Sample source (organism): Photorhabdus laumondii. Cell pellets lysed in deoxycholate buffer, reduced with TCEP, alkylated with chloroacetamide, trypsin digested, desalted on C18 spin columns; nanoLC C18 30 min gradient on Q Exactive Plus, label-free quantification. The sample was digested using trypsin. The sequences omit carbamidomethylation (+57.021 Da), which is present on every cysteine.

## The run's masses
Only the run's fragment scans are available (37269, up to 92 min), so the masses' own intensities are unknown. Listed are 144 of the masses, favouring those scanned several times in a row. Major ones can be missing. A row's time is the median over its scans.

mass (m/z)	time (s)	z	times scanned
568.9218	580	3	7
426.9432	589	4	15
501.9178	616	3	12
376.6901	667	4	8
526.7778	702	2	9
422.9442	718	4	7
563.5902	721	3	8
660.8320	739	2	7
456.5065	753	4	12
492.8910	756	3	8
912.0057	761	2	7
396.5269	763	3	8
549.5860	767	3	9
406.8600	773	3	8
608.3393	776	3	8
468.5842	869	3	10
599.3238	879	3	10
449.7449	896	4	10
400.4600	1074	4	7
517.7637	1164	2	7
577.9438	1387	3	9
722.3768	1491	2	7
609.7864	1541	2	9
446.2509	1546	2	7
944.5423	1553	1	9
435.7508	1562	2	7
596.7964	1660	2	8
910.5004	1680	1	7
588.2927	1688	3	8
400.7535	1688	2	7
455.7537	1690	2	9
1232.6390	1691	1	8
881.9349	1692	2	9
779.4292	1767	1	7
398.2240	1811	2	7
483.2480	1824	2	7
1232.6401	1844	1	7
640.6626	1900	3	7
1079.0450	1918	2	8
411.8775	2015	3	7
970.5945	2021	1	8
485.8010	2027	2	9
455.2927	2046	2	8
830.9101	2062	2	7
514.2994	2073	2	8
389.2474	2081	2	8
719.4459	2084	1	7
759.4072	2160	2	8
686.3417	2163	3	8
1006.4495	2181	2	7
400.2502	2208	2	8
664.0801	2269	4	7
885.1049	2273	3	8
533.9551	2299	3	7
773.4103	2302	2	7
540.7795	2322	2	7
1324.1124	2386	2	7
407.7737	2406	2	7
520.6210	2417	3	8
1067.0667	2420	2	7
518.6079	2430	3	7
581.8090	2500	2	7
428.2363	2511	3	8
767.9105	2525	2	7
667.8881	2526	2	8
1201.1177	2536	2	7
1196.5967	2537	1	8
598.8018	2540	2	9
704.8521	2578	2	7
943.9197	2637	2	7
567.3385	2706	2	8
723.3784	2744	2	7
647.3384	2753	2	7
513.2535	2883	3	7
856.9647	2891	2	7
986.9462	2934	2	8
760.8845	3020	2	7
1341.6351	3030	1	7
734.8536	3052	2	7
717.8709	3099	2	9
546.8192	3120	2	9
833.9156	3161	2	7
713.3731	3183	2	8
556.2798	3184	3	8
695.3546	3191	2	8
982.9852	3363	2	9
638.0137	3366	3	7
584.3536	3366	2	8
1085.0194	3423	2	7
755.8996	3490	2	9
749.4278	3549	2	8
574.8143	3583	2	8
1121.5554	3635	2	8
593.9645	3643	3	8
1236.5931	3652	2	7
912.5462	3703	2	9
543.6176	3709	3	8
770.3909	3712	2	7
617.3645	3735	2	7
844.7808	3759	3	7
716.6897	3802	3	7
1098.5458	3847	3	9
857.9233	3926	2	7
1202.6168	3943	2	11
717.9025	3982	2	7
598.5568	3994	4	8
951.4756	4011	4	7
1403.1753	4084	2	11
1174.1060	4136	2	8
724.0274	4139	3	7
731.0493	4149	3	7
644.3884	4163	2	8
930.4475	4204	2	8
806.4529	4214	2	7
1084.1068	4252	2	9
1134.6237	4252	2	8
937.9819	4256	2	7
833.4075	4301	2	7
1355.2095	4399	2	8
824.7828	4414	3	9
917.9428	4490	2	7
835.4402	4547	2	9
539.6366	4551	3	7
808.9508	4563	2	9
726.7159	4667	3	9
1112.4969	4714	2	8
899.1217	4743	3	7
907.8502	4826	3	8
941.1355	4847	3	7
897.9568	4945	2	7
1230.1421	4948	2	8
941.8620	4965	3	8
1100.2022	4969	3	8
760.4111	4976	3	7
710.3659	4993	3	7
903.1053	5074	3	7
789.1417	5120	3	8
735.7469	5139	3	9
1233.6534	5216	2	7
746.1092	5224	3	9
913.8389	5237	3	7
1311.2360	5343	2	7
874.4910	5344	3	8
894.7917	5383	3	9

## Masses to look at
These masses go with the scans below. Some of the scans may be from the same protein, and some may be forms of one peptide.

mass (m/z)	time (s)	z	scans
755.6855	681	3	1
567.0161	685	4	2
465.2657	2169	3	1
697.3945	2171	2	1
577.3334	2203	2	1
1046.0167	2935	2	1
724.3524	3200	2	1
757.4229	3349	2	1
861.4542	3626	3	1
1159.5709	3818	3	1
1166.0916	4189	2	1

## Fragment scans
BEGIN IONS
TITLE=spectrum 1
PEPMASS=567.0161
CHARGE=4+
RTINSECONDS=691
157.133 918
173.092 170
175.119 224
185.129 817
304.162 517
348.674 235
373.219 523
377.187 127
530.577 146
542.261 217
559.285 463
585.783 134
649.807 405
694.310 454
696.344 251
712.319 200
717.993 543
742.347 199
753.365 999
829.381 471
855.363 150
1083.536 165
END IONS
Peptide candidates:
* IAATCHQGQAGSSGSVGHADTPR	firm, 99%
Ions assigned: 753.365 [y7]; 157.133 [a2]; 185.129 [b2]; 717.993 [y22^3+]; 373.219 [y3]; 559.285 [y5]; 694.310 [y21^3+]; 649.807 [y14^2+]; 696.344 [y6]; 348.674 [y6^2+]; 175.119 [y1]; 542.261 [y11^2+]; 742.347 [y16^2+]; 173.092 [int AT]; 585.783 [y12^2+]; 377.187 [y7^2+]

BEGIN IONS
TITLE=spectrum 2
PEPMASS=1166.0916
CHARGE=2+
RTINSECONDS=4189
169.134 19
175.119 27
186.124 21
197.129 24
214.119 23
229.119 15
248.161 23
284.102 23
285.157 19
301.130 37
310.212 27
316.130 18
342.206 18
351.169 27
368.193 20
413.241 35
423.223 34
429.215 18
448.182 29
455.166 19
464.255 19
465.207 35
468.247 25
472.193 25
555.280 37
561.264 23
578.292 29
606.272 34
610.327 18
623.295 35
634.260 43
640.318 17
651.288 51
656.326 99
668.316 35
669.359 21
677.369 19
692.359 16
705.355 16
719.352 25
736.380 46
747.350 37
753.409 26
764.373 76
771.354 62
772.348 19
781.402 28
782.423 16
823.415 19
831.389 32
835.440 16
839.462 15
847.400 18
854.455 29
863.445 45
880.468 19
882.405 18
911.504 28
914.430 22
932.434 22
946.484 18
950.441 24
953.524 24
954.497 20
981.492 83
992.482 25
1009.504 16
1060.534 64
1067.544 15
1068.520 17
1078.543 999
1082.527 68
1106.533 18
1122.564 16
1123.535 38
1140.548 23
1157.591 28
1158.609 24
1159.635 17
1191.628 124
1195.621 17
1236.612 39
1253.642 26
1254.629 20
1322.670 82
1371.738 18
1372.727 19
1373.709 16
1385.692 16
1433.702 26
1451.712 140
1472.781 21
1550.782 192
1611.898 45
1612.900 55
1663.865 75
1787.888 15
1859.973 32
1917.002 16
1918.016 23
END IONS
Peptide candidates:
* WNNGPVIVEMLPPIDTSGYTK	firm, 99%
Ions assigned: 1078.543 [y10]; 1550.782 [y14]; 1451.712 [y13]; 1191.628 [y11]; 656.326 [y6]; 981.492 [y9]; 1322.670 [y12]; 764.373 [b7-NH3]; 1663.865 [y15]; 1060.534 [y10-H2O]; 771.354 [y7]; 651.288 [b6-NH3]; 863.445 [b8-NH3]; 1236.612 [b11-NH3]; 1123.535 [b10-NH3]; 301.130 [b2]; 555.280 [y5]; 668.316 [b6]; 423.223 [int PPID]; 1859.973 [y17]; 781.402 [b7]; 310.212 [int PVI]; 753.409 [a7]; 1253.642 [b11]; 1433.702 [y13-H2O]; 992.482 [b9-NH3]; 468.247 [y4]; 472.193 [b4]; 197.129 [int PV]; 1918.016 [y18 isotope]; 1140.548 [b10]; 284.102 [b2-NH3]; 248.161 [y2]; 669.359 [int PVIVEM]; 368.193 [int NGPV]; 1254.629 [b11 isotope]; 169.134 [int PV-CO]; 772.348 [y7 isotope]; 880.468 [b8]; 455.166 [b4-NH3]; 342.206 [int IVE]; 640.318 [a6]; 1917.002 [y18]; 1009.504 [b9]; 229.119 [int VE]

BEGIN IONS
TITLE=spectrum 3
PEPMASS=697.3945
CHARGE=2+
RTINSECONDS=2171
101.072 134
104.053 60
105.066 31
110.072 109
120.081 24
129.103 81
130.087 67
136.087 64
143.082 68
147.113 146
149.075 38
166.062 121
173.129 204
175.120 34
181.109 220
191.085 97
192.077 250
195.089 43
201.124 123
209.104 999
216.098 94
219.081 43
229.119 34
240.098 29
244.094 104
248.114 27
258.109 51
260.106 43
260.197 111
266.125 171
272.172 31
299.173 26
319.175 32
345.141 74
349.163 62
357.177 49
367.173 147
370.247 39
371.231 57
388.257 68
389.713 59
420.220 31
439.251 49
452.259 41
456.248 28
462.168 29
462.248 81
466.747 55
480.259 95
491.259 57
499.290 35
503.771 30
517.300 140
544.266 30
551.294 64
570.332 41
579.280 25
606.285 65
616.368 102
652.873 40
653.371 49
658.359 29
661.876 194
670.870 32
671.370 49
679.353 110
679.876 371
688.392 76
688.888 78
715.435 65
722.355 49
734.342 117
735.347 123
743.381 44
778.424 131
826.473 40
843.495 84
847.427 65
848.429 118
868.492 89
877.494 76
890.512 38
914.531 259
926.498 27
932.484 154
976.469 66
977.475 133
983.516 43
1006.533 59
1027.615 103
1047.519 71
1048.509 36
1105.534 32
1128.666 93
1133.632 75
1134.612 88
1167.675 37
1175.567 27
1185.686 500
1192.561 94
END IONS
Peptide candidates:
* AHGTIAQVVEQIK	firm, 99%
Ions assigned: 209.104 [b2]; 1185.686 [y11]; 914.531 [y8]; 181.109 [a2]; 661.876 [y12^2+]; 266.125 [b3]; 367.173 [b4]; 147.113 [y1]; 517.300 [y4]; 101.072 [imm. Q]; 778.424 [b8]; 201.124 [int VE-CO]; 260.197 [y2]; 679.353 [b7]; 110.072 [imm. H]; 1027.615 [y9]; 616.368 [y5]; 480.259 [b5]; 1128.666 [y10]; 843.495 [y7]; 129.103 [y1-H2O]; 462.248 [b5-H2O]; 688.888 [prec-NH3^2+]; 688.392 [prec-H2O^2+]; 877.494 [b9]; 388.257 [y3]; 130.087 [y1-NH3]; 715.435 [y6]; 551.294 [b6]; 349.163 [b4-H2O]; 389.713 [b8^2+]; 1006.533 [b10]; 371.231 [y3-NH3]; 258.109 [int EQ]; 439.251 [b9^2+]; 357.177 [int VEQ]; 653.371 [y12-H2O^2+ isotope]; 195.089 [int HG]; 452.259 [a5]; 826.473 [y7-NH3]; 652.873 [y12-H2O^2+]; 370.247 [y3-H2O]; 1167.675 [y11-H2O]; 499.290 [y4-H2O]; 229.119 [int VE]; 503.771 [b10^2+]; 240.098 [int EQ-H2O]; 456.248 [int QVVE]; 248.114 [b3-H2O]; 299.173 [int AQV]
Further peaks fit a co-eluting peptide: SMQDPIADM(ox)LTR, 2+, precursor 697.33. Ions: 175.120 [y1]; 219.081 [b2]; 462.168 [b4]; 722.355 [y6]; 932.484 [y8]; 1047.519 [y9]; 1175.567 [y10]

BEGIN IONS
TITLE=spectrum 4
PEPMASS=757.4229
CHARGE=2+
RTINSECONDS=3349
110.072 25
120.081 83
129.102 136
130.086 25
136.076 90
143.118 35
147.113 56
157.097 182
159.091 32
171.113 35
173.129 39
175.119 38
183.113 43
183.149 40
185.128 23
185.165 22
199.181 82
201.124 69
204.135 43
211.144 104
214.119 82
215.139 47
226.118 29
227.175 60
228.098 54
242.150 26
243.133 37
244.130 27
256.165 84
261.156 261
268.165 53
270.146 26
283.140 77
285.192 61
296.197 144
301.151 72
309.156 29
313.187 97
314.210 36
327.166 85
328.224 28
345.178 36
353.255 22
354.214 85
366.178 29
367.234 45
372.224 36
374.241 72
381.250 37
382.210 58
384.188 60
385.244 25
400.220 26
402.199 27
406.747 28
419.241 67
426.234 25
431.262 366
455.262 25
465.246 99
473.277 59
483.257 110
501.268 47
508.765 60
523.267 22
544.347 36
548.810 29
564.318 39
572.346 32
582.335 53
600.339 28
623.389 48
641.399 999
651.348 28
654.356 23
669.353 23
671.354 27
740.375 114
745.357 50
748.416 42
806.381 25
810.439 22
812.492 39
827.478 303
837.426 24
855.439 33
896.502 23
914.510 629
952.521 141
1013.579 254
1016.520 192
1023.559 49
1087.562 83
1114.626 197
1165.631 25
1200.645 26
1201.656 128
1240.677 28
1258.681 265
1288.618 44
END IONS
Peptide candidates:
* VGVGSTVSWPIGLGGK	firm, 99%
Ions assigned: 641.399 [y7]; 914.510 [y9]; 431.262 [y5]; 827.478 [y8]; 1258.681 [y13]; 261.156 [y3]; 1013.579 [y10]; 1114.626 [y11]; 157.097 [b2]; 129.102 [a2]; 1201.656 [y12]; 483.257 [b6-H2O]; 211.144 [int PI]; 313.187 [b4]; 256.165 [b3]; 214.119 [int GVG]; 301.151 [int GVGS]; 374.241 [y4]; 201.124 [int TV]; 285.192 [a4]; 473.277 [a6]; 382.210 [b5-H2O]; 147.113 [y1]; 268.165 [int PIG]; 501.268 [b6]; 183.113 [int TV-H2O]; 204.135 [y2]; 748.416 [prec-H2O^2+]; 183.149 [int PI-CO]; 173.129 [int TV-CO]; 381.250 [int PIGL]; 345.178 [int VGST]; 372.224 [a5]; 544.347 [y6]; 143.118 [int IG-CO]; 171.113 [int IG]; 855.439 [b9-H2O]; 572.346 [a7]; 159.091 [imm. W]; 548.810 [y11-H2O^2+]; 600.339 [b7]; 1240.677 [y13-H2O]; 244.130 [y3-NH3]; 400.220 [b5]; 130.086 [y1-NH3]; 669.353 [b8-H2O]; 896.502 [y9-H2O]

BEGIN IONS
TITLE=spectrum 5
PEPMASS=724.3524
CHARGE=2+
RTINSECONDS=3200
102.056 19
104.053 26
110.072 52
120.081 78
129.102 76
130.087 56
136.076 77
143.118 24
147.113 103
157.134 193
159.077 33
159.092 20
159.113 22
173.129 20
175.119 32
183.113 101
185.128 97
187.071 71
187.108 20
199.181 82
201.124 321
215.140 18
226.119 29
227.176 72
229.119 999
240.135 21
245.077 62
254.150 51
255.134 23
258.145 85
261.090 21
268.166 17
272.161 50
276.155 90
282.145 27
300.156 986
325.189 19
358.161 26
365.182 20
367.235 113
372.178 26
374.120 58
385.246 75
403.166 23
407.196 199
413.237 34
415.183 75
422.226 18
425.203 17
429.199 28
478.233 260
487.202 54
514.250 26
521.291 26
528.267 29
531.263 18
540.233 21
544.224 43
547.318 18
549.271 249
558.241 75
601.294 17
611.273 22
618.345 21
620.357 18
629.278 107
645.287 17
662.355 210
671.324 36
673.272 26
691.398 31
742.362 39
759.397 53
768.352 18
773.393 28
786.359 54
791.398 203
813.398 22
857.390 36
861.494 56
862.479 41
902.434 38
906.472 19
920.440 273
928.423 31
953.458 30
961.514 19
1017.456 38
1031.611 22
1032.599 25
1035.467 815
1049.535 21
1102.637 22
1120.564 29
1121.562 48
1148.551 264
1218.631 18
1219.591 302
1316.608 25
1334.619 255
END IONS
Peptide candidates:
* IDALDEELAAMEK	firm, 99%
Ions assigned: 229.119 [b2]; 300.156 [b3]; 1035.467 [y9]; 201.124 [a2]; 1219.591 [y11]; 920.440 [y8]; 1148.551 [y10]; 478.233 [y4]; 1334.619 [y12]; 549.271 [y5]; 662.355 [y6]; 791.398 [y7]; 407.196 [y3]; 157.134 [int AL-CO]; 147.113 [y1]; 185.128 [int AL]; 276.155 [y2]; 258.145 [y2-H2O]; 129.102 [y1-H2O]; 385.246 [a4]; 415.183 [int DALD]; 187.071 [int DA]; 245.077 [int DE]; 374.120 [int DEE]; 130.087 [y1-NH3]; 487.202 [int LDEE]; 786.359 [b7]; 272.161 [a3]; 902.434 [y8-H2O]; 1017.456 [y9-H2O]; 413.237 [b4]; 159.077 [int DA-CO]; 528.267 [b5]; 429.199 [int ALDE]; 773.393 [y7-H2O]; 282.145 [b3-H2O]; 358.161 [int LDE]; 104.053 [imm. M]; 372.178 [int EEL]; 1316.608 [y12-H2O]; 403.166 [int AAME]; 261.090 [int ME]; 102.056 [imm. E]; 531.263 [y5-H2O]; 601.294 [y11-H2O^2+]

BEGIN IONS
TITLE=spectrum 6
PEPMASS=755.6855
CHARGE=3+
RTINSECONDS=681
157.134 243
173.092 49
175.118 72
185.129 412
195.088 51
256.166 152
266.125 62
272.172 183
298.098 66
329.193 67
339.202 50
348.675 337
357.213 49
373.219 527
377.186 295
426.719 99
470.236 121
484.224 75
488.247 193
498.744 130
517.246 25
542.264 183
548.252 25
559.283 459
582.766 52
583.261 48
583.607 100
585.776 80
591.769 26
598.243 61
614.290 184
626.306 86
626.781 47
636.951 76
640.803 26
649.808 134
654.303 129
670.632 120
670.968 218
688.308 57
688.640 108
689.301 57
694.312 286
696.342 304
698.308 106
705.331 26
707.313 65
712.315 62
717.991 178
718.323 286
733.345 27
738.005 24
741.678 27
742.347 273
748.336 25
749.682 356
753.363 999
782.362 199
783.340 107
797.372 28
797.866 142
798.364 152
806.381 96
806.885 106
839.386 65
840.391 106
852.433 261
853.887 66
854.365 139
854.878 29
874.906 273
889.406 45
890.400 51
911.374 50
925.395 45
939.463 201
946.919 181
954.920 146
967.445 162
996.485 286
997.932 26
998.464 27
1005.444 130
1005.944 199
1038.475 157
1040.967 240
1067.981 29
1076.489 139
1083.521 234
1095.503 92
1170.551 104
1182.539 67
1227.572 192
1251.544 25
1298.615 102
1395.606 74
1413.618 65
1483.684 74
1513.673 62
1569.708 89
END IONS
Same neutral mass as scan 1, at another charge and at about the same time. Shared peaks include that scan's y7, y7^2+, y11^2+, y12^2+, y14^2+, y16^2+, y21^3+ and y22^3+.
Peptide candidates:
* IAATCHQGQAGSSGSVGHADTPR	firm, 99%
Ions assigned: 753.363 [y7]; 373.219 [y3]; 559.283 [y5]; 185.129 [b2]; 749.682 [prec-H2O^3+]; 348.675 [y6^2+]; 696.342 [y6]; 377.186 [y7^2+]; 694.312 [y21^3+]; 996.485 [y10]; 718.323 [y22^3+ isotope]; 874.906 [y18^2+]; 742.347 [y16^2+]; 852.433 [y8]; 157.134 [a2]; 1040.967 [y21^2+]; 1083.521 [y11]; 670.968 [y20^3+ isotope]; 939.463 [y9]; 782.362 [b7]; 1005.944 [y20^2+ isotope]; 488.247 [y4]; 1227.572 [y13]; 614.290 [y13^2+]; 272.172 [y2]; 542.264 [y11^2+]; 946.919 [b20^2+]; 717.991 [y22^3+]; 967.445 [b9]; 1038.475 [b10]; 256.166 [b3]; 798.364 [y17-NH3^2+ isotope]; 954.920 [y19^2+]; 797.866 [y17-NH3^2+]; 1076.489 [y22^2+]; 649.808 [y14^2+]; 498.744 [y10^2+]; 1005.444 [y20^2+]; 654.303 [b6]; 470.236 [y9^2+]; 670.632 [y20^3+]; 698.308 [b15-H2O^2+]; 806.885 [y17^2+ isotope]; 1170.551 [y12]; 1298.615 [y14]; 426.719 [y8^2+]; 806.381 [y17^2+]; 1095.503 [b11]; 1569.708 [b17]; 626.306 [a6]; 585.776 [y12^2+]; 484.224 [b9^2+]; 1395.606 [b15-H2O]; 1483.684 [y16]; 175.118 [y1]; 1182.539 [b12]; 853.887 [b18^2+]; 298.098 [int CH]; 1413.618 [b15]; 707.313 [b15^2+]; 839.386 [b8]; 266.125 [int HQ]; 582.766 [b12-H2O^2+]; 195.088 [int GH]; 339.202 [b4-H2O]; 173.092 [int AT]; 357.213 [b4]; 583.261 [b12-NH3^2+]; 889.406 [b19^2+]; 797.372 [y17-H2O^2+]; 733.345 [y16-H2O^2+]; 640.803 [y14-H2O^2+]; 591.769 [b12^2+]; 517.246 [b5]; 1251.544 [b13-H2O]; 748.336 [b16-NH3^2+]; 548.252 [b11^2+]

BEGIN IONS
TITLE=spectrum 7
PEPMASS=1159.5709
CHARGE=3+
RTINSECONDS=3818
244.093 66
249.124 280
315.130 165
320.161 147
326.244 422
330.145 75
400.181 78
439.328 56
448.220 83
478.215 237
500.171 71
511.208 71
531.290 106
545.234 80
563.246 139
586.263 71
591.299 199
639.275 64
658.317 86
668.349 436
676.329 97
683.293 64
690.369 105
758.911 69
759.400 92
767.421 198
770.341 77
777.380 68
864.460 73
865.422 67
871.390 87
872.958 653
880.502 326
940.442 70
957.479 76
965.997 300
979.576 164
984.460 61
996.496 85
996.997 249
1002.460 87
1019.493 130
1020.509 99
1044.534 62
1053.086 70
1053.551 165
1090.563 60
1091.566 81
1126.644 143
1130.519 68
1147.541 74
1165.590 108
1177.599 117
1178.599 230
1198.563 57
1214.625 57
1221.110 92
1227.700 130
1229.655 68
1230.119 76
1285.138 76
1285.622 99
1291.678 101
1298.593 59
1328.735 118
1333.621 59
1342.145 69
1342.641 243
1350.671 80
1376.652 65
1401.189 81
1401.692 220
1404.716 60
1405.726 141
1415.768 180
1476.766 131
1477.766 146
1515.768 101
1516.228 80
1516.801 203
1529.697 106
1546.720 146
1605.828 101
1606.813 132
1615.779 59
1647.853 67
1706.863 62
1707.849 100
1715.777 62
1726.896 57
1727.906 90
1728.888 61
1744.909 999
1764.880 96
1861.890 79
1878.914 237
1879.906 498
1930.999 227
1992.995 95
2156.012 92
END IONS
Peptide candidates:
* TFAQDLTNQQGENVWPMTSTTFVLVHQQQK	firm, 99%
Ions assigned: 1744.909 [y15]; 872.958 [y15^2+]; 668.349 [y5]; 880.502 [y7]; 965.997 [y16^2+]; 249.124 [b2]; 1930.999 [y16]; 1401.692 [y24^2+ isotope]; 1516.801 [y13]; 767.421 [y6]; 1415.768 [y12]; 315.130 [int AQD]; 979.576 [y8]; 320.161 [b3]; 1546.720 [b14]; 1126.644 [y9]; 563.246 [b5]; 1227.700 [y10]; 1019.493 [b9]; 1328.735 [y11]; 1165.590 [y20^2+]; 1529.697 [b14-NH3]; 531.290 [y4]; 1020.509 [b9 isotope]; 1285.622 [y22-NH3^2+ isotope]; 676.329 [b6]; 1221.110 [y21-NH3^2+]; 1727.906 [y15-H2O isotope]; 1002.460 [b9-NH3]; 658.317 [b6-H2O]; 448.220 [b4]; 1401.189 [y24^2+]; 1350.671 [y23^2+]; 545.234 [b5-H2O]; 400.181 [int GENV]; 1285.138 [y22-NH3^2+]; 957.479 [y16-NH3^2+]; 330.145 [int PMT]; 1147.541 [b10]; 1342.145 [y23-NH3^2+]; 758.911 [y13^2+]; 777.380 [b7]; 1130.519 [b10-NH3]; 1647.853 [y14]; 244.093 [int QD]; 1715.777 [b15-NH3]; 1728.888 [y15-H2O 2nd isotope]; 1333.621 [b12]; 1726.896 [y15-H2O]

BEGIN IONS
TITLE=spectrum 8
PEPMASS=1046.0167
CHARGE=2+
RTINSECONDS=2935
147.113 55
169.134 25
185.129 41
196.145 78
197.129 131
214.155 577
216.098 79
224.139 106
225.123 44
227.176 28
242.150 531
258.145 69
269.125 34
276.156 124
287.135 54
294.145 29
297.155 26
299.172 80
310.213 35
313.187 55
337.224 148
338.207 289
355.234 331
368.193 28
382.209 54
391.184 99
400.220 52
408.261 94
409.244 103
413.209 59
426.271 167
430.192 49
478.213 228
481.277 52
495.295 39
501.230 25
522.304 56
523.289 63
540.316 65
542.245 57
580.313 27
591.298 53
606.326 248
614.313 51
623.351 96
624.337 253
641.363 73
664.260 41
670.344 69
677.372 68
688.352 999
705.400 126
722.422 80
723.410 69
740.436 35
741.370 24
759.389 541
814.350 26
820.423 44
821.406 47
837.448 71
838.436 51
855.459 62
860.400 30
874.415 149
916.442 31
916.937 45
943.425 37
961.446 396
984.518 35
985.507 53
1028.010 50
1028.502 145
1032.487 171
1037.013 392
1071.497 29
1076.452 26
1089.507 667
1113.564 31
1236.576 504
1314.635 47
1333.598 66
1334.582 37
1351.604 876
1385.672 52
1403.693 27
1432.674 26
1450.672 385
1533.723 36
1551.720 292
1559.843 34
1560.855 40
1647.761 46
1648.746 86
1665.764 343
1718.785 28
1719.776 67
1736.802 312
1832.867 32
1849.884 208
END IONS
Peptide candidates:
* QILANTVDFGASDAPLSDEK	firm, 99%
Ions assigned: 688.352 [y6]; 1351.604 [y13]; 1089.507 [y11]; 214.155 [a2]; 759.389 [y7]; 242.150 [b2]; 1236.576 [y12]; 961.446 [y9]; 1037.013 [prec-H2O^2+]; 1450.672 [y14]; 1665.764 [y16]; 355.234 [b3]; 1736.802 [y17]; 1551.720 [y15]; 338.207 [b3-NH3]; 624.337 [b6-NH3]; 478.213 [y4]; 1849.884 [y18]; 1032.487 [y10]; 426.271 [b4]; 874.415 [y8]; 337.224 [b3-H2O]; 276.156 [y2]; 224.139 [b2-H2O]; 409.244 [b4-NH3]; 391.184 [y3]; 623.351 [b6-H2O]; 408.261 [b4-H2O]; 1648.746 [y16-NH3]; 722.422 [b7-H2O]; 299.172 [int LAN]; 216.098 [int NT]; 641.363 [b6]; 837.448 [b8-H2O]; 258.145 [y2-H2O]; 670.344 [y6-H2O]; 723.410 [b7-NH3]; 1719.776 [y17-NH3]; 1333.598 [y13-H2O]; 540.316 [b5]; 523.289 [b5-NH3]; 855.459 [b8]; 413.209 [int PLSD]; 542.245 [int PLSDE]; 522.304 [b5-H2O]; 147.113 [y1]; 287.135 [int ANT]; 591.298 [y5]; 985.507 [b9-NH3]; 400.220 [int LANT]; 1385.672 [b14-H2O]; 838.436 [b8-NH3]; 430.192 [int NTVD]; 1314.635 [b13-H2O]; 1647.761 [y16-H2O]; 916.937 [y18-NH3^2+]; 225.123 [b2-NH3]; 185.129 [int LA]; 1334.582 [y13-NH3]; 740.436 [b7]; 984.518 [b9-H2O]; 269.125 [int ANT-H2O]; 1832.867 [y18-NH3]; 1113.564 [b11-NH3]; 916.442 [y18-H2O^2+]; 1071.497 [y11-H2O]; 1718.785 [y17-H2O]; 227.176 [int IL]; 1403.693 [b14]

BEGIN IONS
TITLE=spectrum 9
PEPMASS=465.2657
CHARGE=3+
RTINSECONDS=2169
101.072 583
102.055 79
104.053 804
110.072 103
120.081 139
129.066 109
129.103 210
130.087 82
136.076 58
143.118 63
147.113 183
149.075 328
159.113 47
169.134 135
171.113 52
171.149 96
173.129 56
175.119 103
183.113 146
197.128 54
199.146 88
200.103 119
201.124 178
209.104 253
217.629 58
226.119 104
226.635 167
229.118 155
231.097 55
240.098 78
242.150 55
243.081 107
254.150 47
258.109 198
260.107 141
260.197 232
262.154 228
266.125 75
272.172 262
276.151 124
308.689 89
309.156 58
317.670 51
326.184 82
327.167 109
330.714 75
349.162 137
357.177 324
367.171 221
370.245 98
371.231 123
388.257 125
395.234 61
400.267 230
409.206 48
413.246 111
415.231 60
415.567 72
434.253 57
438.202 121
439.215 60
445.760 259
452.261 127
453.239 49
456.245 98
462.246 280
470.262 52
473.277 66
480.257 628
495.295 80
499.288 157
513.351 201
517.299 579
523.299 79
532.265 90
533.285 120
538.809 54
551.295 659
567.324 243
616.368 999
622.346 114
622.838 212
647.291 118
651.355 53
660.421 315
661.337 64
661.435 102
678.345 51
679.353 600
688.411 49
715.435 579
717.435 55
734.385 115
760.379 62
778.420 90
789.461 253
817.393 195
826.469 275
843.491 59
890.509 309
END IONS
The same neutral mass as scan 3, at another charge and at about the same time. Recurring here: that scan's b8, y1, y2, y3, y4, y5, y6 and y7.
Peptide candidates:
* AHGTIAQVVEQIK	firm, 99%
Ions assigned: 616.368 [y5]; 551.295 [b6]; 480.257 [b5]; 679.353 [b7]; 101.072 [imm. Q]; 517.299 [y4]; 715.435 [y6]; 357.177 [int VEQ]; 462.246 [b5-H2O]; 826.469 [y7-NH3]; 209.104 [b2]; 260.197 [y2]; 367.171 [b4]; 129.103 [y1-H2O]; 258.109 [int EQ]; 147.113 [y1]; 201.124 [int VE-CO]; 499.288 [y4-H2O]; 229.118 [int VE]; 349.162 [b4-H2O]; 452.261 [a5]; 388.257 [y3]; 276.151 [b6^2+]; 371.231 [y3-NH3]; 533.285 [b6-H2O]; 200.103 [int AQ]; 413.246 [y7-H2O^2+]; 110.072 [imm. H]; 370.245 [y3-H2O]; 456.245 [int QVVE]; 171.149 [int VV-CO]; 778.420 [b8]; 308.689 [y5^2+]; 199.146 [int VV]; 130.087 [y1-NH3]; 523.299 [a6]; 102.055 [imm. E]; 240.098 [int EQ-H2O]; 266.125 [b3]; 661.337 [b7-H2O]; 843.491 [y7]; 242.150 [int QI]; 651.355 [a7]; 470.262 [int VEQI]
Further peaks fit a co-eluting peptide: MQGSVTEFLKPR, 3+, precursor 464.92. Ions: 175.119 [y1]; 260.107 [b2]; 272.172 [y2]; 400.267 [y3]; 513.351 [y4]; 660.421 [y5]; 789.461 [y6]; 890.509 [y7]

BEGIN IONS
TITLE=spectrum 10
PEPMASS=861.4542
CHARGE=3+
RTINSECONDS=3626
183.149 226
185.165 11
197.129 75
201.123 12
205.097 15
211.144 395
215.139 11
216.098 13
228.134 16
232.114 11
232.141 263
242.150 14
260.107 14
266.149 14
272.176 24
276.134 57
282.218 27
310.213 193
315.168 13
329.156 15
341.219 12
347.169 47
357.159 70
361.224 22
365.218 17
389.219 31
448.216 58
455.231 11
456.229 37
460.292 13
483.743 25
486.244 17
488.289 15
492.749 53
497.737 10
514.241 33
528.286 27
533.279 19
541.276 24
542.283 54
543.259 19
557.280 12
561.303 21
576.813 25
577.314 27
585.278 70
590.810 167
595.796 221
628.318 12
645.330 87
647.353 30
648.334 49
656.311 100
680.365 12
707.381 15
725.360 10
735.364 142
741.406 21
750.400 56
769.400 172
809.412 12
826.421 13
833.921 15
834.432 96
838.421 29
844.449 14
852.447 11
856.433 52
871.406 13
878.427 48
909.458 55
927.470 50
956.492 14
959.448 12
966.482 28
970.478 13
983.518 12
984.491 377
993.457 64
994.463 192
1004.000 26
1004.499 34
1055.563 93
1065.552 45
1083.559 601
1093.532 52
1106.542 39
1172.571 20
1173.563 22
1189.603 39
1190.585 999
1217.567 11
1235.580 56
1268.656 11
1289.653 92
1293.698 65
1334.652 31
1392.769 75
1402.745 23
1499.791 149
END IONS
Peptide candidates:
* TGAFHAAISAGVPIVPVCVSSITN(deam)GR	firm, 99%
Ions assigned: 1190.585 [y11]; 1083.559 [b12]; 211.144 [int PI]; 984.491 [b11]; 232.141 [y2]; 183.149 [int PI-CO]; 595.796 [y11^2+]; 310.213 [int VPI]; 994.463 [y9]; 769.400 [b8]; 590.810 [b13^2+]; 1499.791 [y14]; 735.364 [y7]; 656.311 [b7]; 834.432 [y8]; 1055.563 [a12]; 1289.653 [y12]; 645.330 [y12^2+]; 1392.769 [b15]; 197.129 [int VP]; 357.159 [int PVC]; 585.278 [b6]; 1293.698 [b14]; 448.216 [y4]; 276.134 [int GAF]; 750.400 [y14^2+]; 909.458 [b10-H2O]; 542.283 [b12^2+]; 492.749 [b11^2+]; 1093.532 [y10]; 856.433 [b9]; 927.470 [b10]; 648.334 [y6]; 347.169 [y3]; 1065.552 [b12-H2O]; 456.229 [int VPVC]; 514.241 [b5]; 647.353 [b14^2+]; 838.421 [b9-H2O]; 966.482 [b11-H2O]; 483.743 [b11-H2O^2+]; 1402.745 [y13]; 1173.563 [y11-NH3]; 561.303 [y5]; 741.406 [a8]; 1172.571 [y11-H2O]; 533.279 [b12-H2O^2+]; 543.259 [int PVCVS]; 486.244 [a5]; 228.134 [int AGV]; 329.156 [y3-H2O]; 260.107 [int VC]; 956.492 [a11]; 216.098 [y4-NH3^2+]; 315.168 [int SAGV]; 628.318 [a7]; 557.280 [a6]; 201.123 [int IS]; 455.231 [b10-H2O^2+]; 215.139 [int IT]; 232.114 [int VC-CO]; 497.737 [y9^2+]

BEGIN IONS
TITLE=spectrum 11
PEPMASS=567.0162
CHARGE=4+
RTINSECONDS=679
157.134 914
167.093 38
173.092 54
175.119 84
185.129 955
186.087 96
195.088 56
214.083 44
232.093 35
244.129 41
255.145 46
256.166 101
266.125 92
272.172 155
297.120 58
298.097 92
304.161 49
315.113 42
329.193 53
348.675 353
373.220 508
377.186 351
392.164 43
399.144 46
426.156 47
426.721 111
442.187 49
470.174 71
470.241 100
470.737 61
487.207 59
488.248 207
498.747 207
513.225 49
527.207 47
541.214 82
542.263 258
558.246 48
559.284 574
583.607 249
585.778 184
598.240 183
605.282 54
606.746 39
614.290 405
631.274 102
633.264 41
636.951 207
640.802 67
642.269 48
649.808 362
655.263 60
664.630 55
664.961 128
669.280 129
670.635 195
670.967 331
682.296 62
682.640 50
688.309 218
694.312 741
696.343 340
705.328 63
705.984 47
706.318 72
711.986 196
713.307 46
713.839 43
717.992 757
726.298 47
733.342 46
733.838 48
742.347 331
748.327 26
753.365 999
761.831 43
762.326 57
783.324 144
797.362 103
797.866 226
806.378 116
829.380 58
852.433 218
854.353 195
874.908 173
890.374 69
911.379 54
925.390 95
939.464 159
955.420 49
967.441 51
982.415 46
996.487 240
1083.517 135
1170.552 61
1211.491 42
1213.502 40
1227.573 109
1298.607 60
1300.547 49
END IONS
Same precursor as scan 1 and at about the same time. The peaks in common include that scan's y7, y7^2+, y11^2+, y12^2+, y14^2+, y16^2+, y21^3+ and y22^3+.
Peptide candidates:
* IAATCHQGQAGSSGSVGHADTPR	firm, 99%
Ions assigned: 753.365 [y7]; 185.129 [b2]; 157.134 [a2]; 717.992 [y22^3+]; 694.312 [y21^3+]; 559.284 [y5]; 373.220 [y3]; 614.290 [y13^2+]; 649.808 [y14^2+]; 348.675 [y6^2+]; 377.186 [y7^2+]; 696.343 [y6]; 670.967 [y20^3+ isotope]; 742.347 [y16^2+]; 542.263 [y11^2+]; 583.607 [y18^3+]; 996.487 [y10]; 797.866 [y17-NH3^2+]; 852.433 [y8]; 636.951 [y19^3+]; 488.248 [y4]; 498.747 [y10^2+]; 670.635 [y20^3+]; 585.778 [y12^2+]; 874.908 [y18^2+]; 939.464 [y9]; 272.172 [y2]; 1083.517 [y11]; 806.378 [y17^2+]; 426.721 [y8^2+]; 1227.573 [y13]; 256.166 [b3]; 470.241 [y9^2+]; 186.087 [int QG]; 266.125 [int HQ]; 298.097 [int CH]; 175.119 [y1]; 640.802 [y14-H2O^2+]; 705.328 [y15-NH3^2+]; 470.737 [y9^2+ isotope]; 1170.552 [y12]; 1298.607 [y14]; 195.088 [int GH]; 605.282 [y13-H2O^2+]; 173.092 [int AT]; 967.441 [b9]; 733.838 [y16-NH3^2+]; 426.156 [int CHQ]; 527.207 [int TCHQ]; 399.144 [int TCH]; 733.342 [y16-H2O^2+]; 255.145 [y2-NH3]; 214.083 [int GSS-H2O]; 713.839 [y15^2+]; 244.129 [int AAT]; 167.093 [int GH-CO]; 232.093 [int GSS]; 748.327 [b16-NH3^2+]

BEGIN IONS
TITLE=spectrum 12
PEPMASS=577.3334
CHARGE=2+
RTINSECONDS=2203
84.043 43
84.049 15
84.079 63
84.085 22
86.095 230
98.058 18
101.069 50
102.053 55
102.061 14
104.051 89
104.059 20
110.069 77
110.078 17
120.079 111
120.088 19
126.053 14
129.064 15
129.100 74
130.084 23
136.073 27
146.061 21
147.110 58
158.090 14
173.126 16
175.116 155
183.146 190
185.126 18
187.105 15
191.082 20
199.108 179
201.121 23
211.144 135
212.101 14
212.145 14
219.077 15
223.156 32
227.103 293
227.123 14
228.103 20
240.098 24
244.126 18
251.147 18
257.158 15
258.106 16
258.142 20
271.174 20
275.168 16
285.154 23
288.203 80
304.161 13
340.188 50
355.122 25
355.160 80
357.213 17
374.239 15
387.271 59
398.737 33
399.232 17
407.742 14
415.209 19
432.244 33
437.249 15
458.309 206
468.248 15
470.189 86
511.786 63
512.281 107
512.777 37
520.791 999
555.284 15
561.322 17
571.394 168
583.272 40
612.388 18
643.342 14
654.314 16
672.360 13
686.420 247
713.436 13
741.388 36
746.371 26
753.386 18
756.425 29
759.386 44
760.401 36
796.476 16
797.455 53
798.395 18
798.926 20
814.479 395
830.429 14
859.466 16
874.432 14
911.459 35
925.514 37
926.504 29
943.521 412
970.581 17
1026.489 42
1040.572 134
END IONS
Peptide candidates:
* LPEQDIAVIR	firm, 99%
Ions assigned: 520.791 [y9^2+]; 943.521 [y8]; 814.479 [y7]; 227.103 [int PE]; 686.420 [y6]; 86.095 [imm. L/I]; 458.309 [y4]; 183.146 [a2]; 199.108 [int PE-CO]; 571.394 [y5]; 175.116 [y1]; 211.144 [b2]; 1040.572 [y9]; 512.281 [y9-NH3^2+]; 470.189 [int PEQD]; 355.160 [int PEQ]; 288.203 [y2]; 511.786 [y9-H2O^2+]; 387.271 [y3]; 102.053 [imm. E]; 797.455 [y7-NH3]; 340.188 [b3]; 101.069 [imm. Q]; 84.043 [imm. E-H2O]; 583.272 [b5]; 512.777 [y9-NH3^2+ isotope]; 925.514 [y8-H2O]; 398.737 [y7-H2O^2+]; 926.504 [y8-H2O isotope]; 240.098 [int EQ-H2O]; 271.174 [y2-NH3]; 228.103 [int PE isotope]; 185.126 [int IA]; 399.232 [y7-NH3^2+]; 258.106 [int EQ]; 654.314 [int PEQDIA]; 468.248 [b4]; 555.284 [a5]; 407.742 [y7^2+]; 158.090 [y1-NH3]; 212.145 [b2 isotope]

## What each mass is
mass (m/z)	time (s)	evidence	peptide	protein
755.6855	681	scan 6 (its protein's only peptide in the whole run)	IAATCHQGQAGSSGSVGHADTPR	Lysis protein (A0A6L9JGF1) (rests on one peptide)
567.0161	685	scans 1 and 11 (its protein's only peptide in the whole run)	IAATCHQGQAGSSGSVGHADTPR	Lysis protein (A0A6L9JGF1) (rests on one peptide)
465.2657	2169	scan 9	AHGTIAQVVEQIK	1-acyl-sn-glycerol-3-phosphate acyltransferase (A0A6L9JN36)
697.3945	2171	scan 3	AHGTIAQVVEQIK	1-acyl-sn-glycerol-3-phosphate acyltransferase (A0A6L9JN36)
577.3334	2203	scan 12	LPEQDIAVIR	pstS
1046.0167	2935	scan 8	QILANTVDFGASDAPLSDEK	pstS
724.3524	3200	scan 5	IDALDEELAAMEK	1-acyl-sn-glycerol-3-phosphate acyltransferase (A0A6L9JN36)
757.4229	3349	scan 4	VGVGSTVSWPIGLGGK	pstS
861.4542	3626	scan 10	TGAFHAAISAGVPIVPVCVSSITN(deam)GR	1-acyl-sn-glycerol-3-phosphate acyltransferase (A0A6L9JN36)
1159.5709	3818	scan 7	TFAQDLTNQQGENVWPMTSTTFVLVHQQQK	pstS
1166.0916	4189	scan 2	WNNGPVIVEMLPPIDTSGYTK	1-acyl-sn-glycerol-3-phosphate acyltransferase (A0A6L9JN36)

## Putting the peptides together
- Scans 2, 3, 5, 9 and 10: 4 peptides of 1-acyl-sn-glycerol-3-phosphate acyltransferase (GPY51_09675, A0A6L9JN36). These scans cover residues 124-136, 161-186, 192-212 and 230-242 of its 242 residues.
- Scans 4, 7, 8 and 12: 4 peptides of Phosphate-binding protein PstS (pstS, A0A6L9JV69). These scans cover residues 69-88, 150-159, 185-200 and 261-290 of its 346 residues.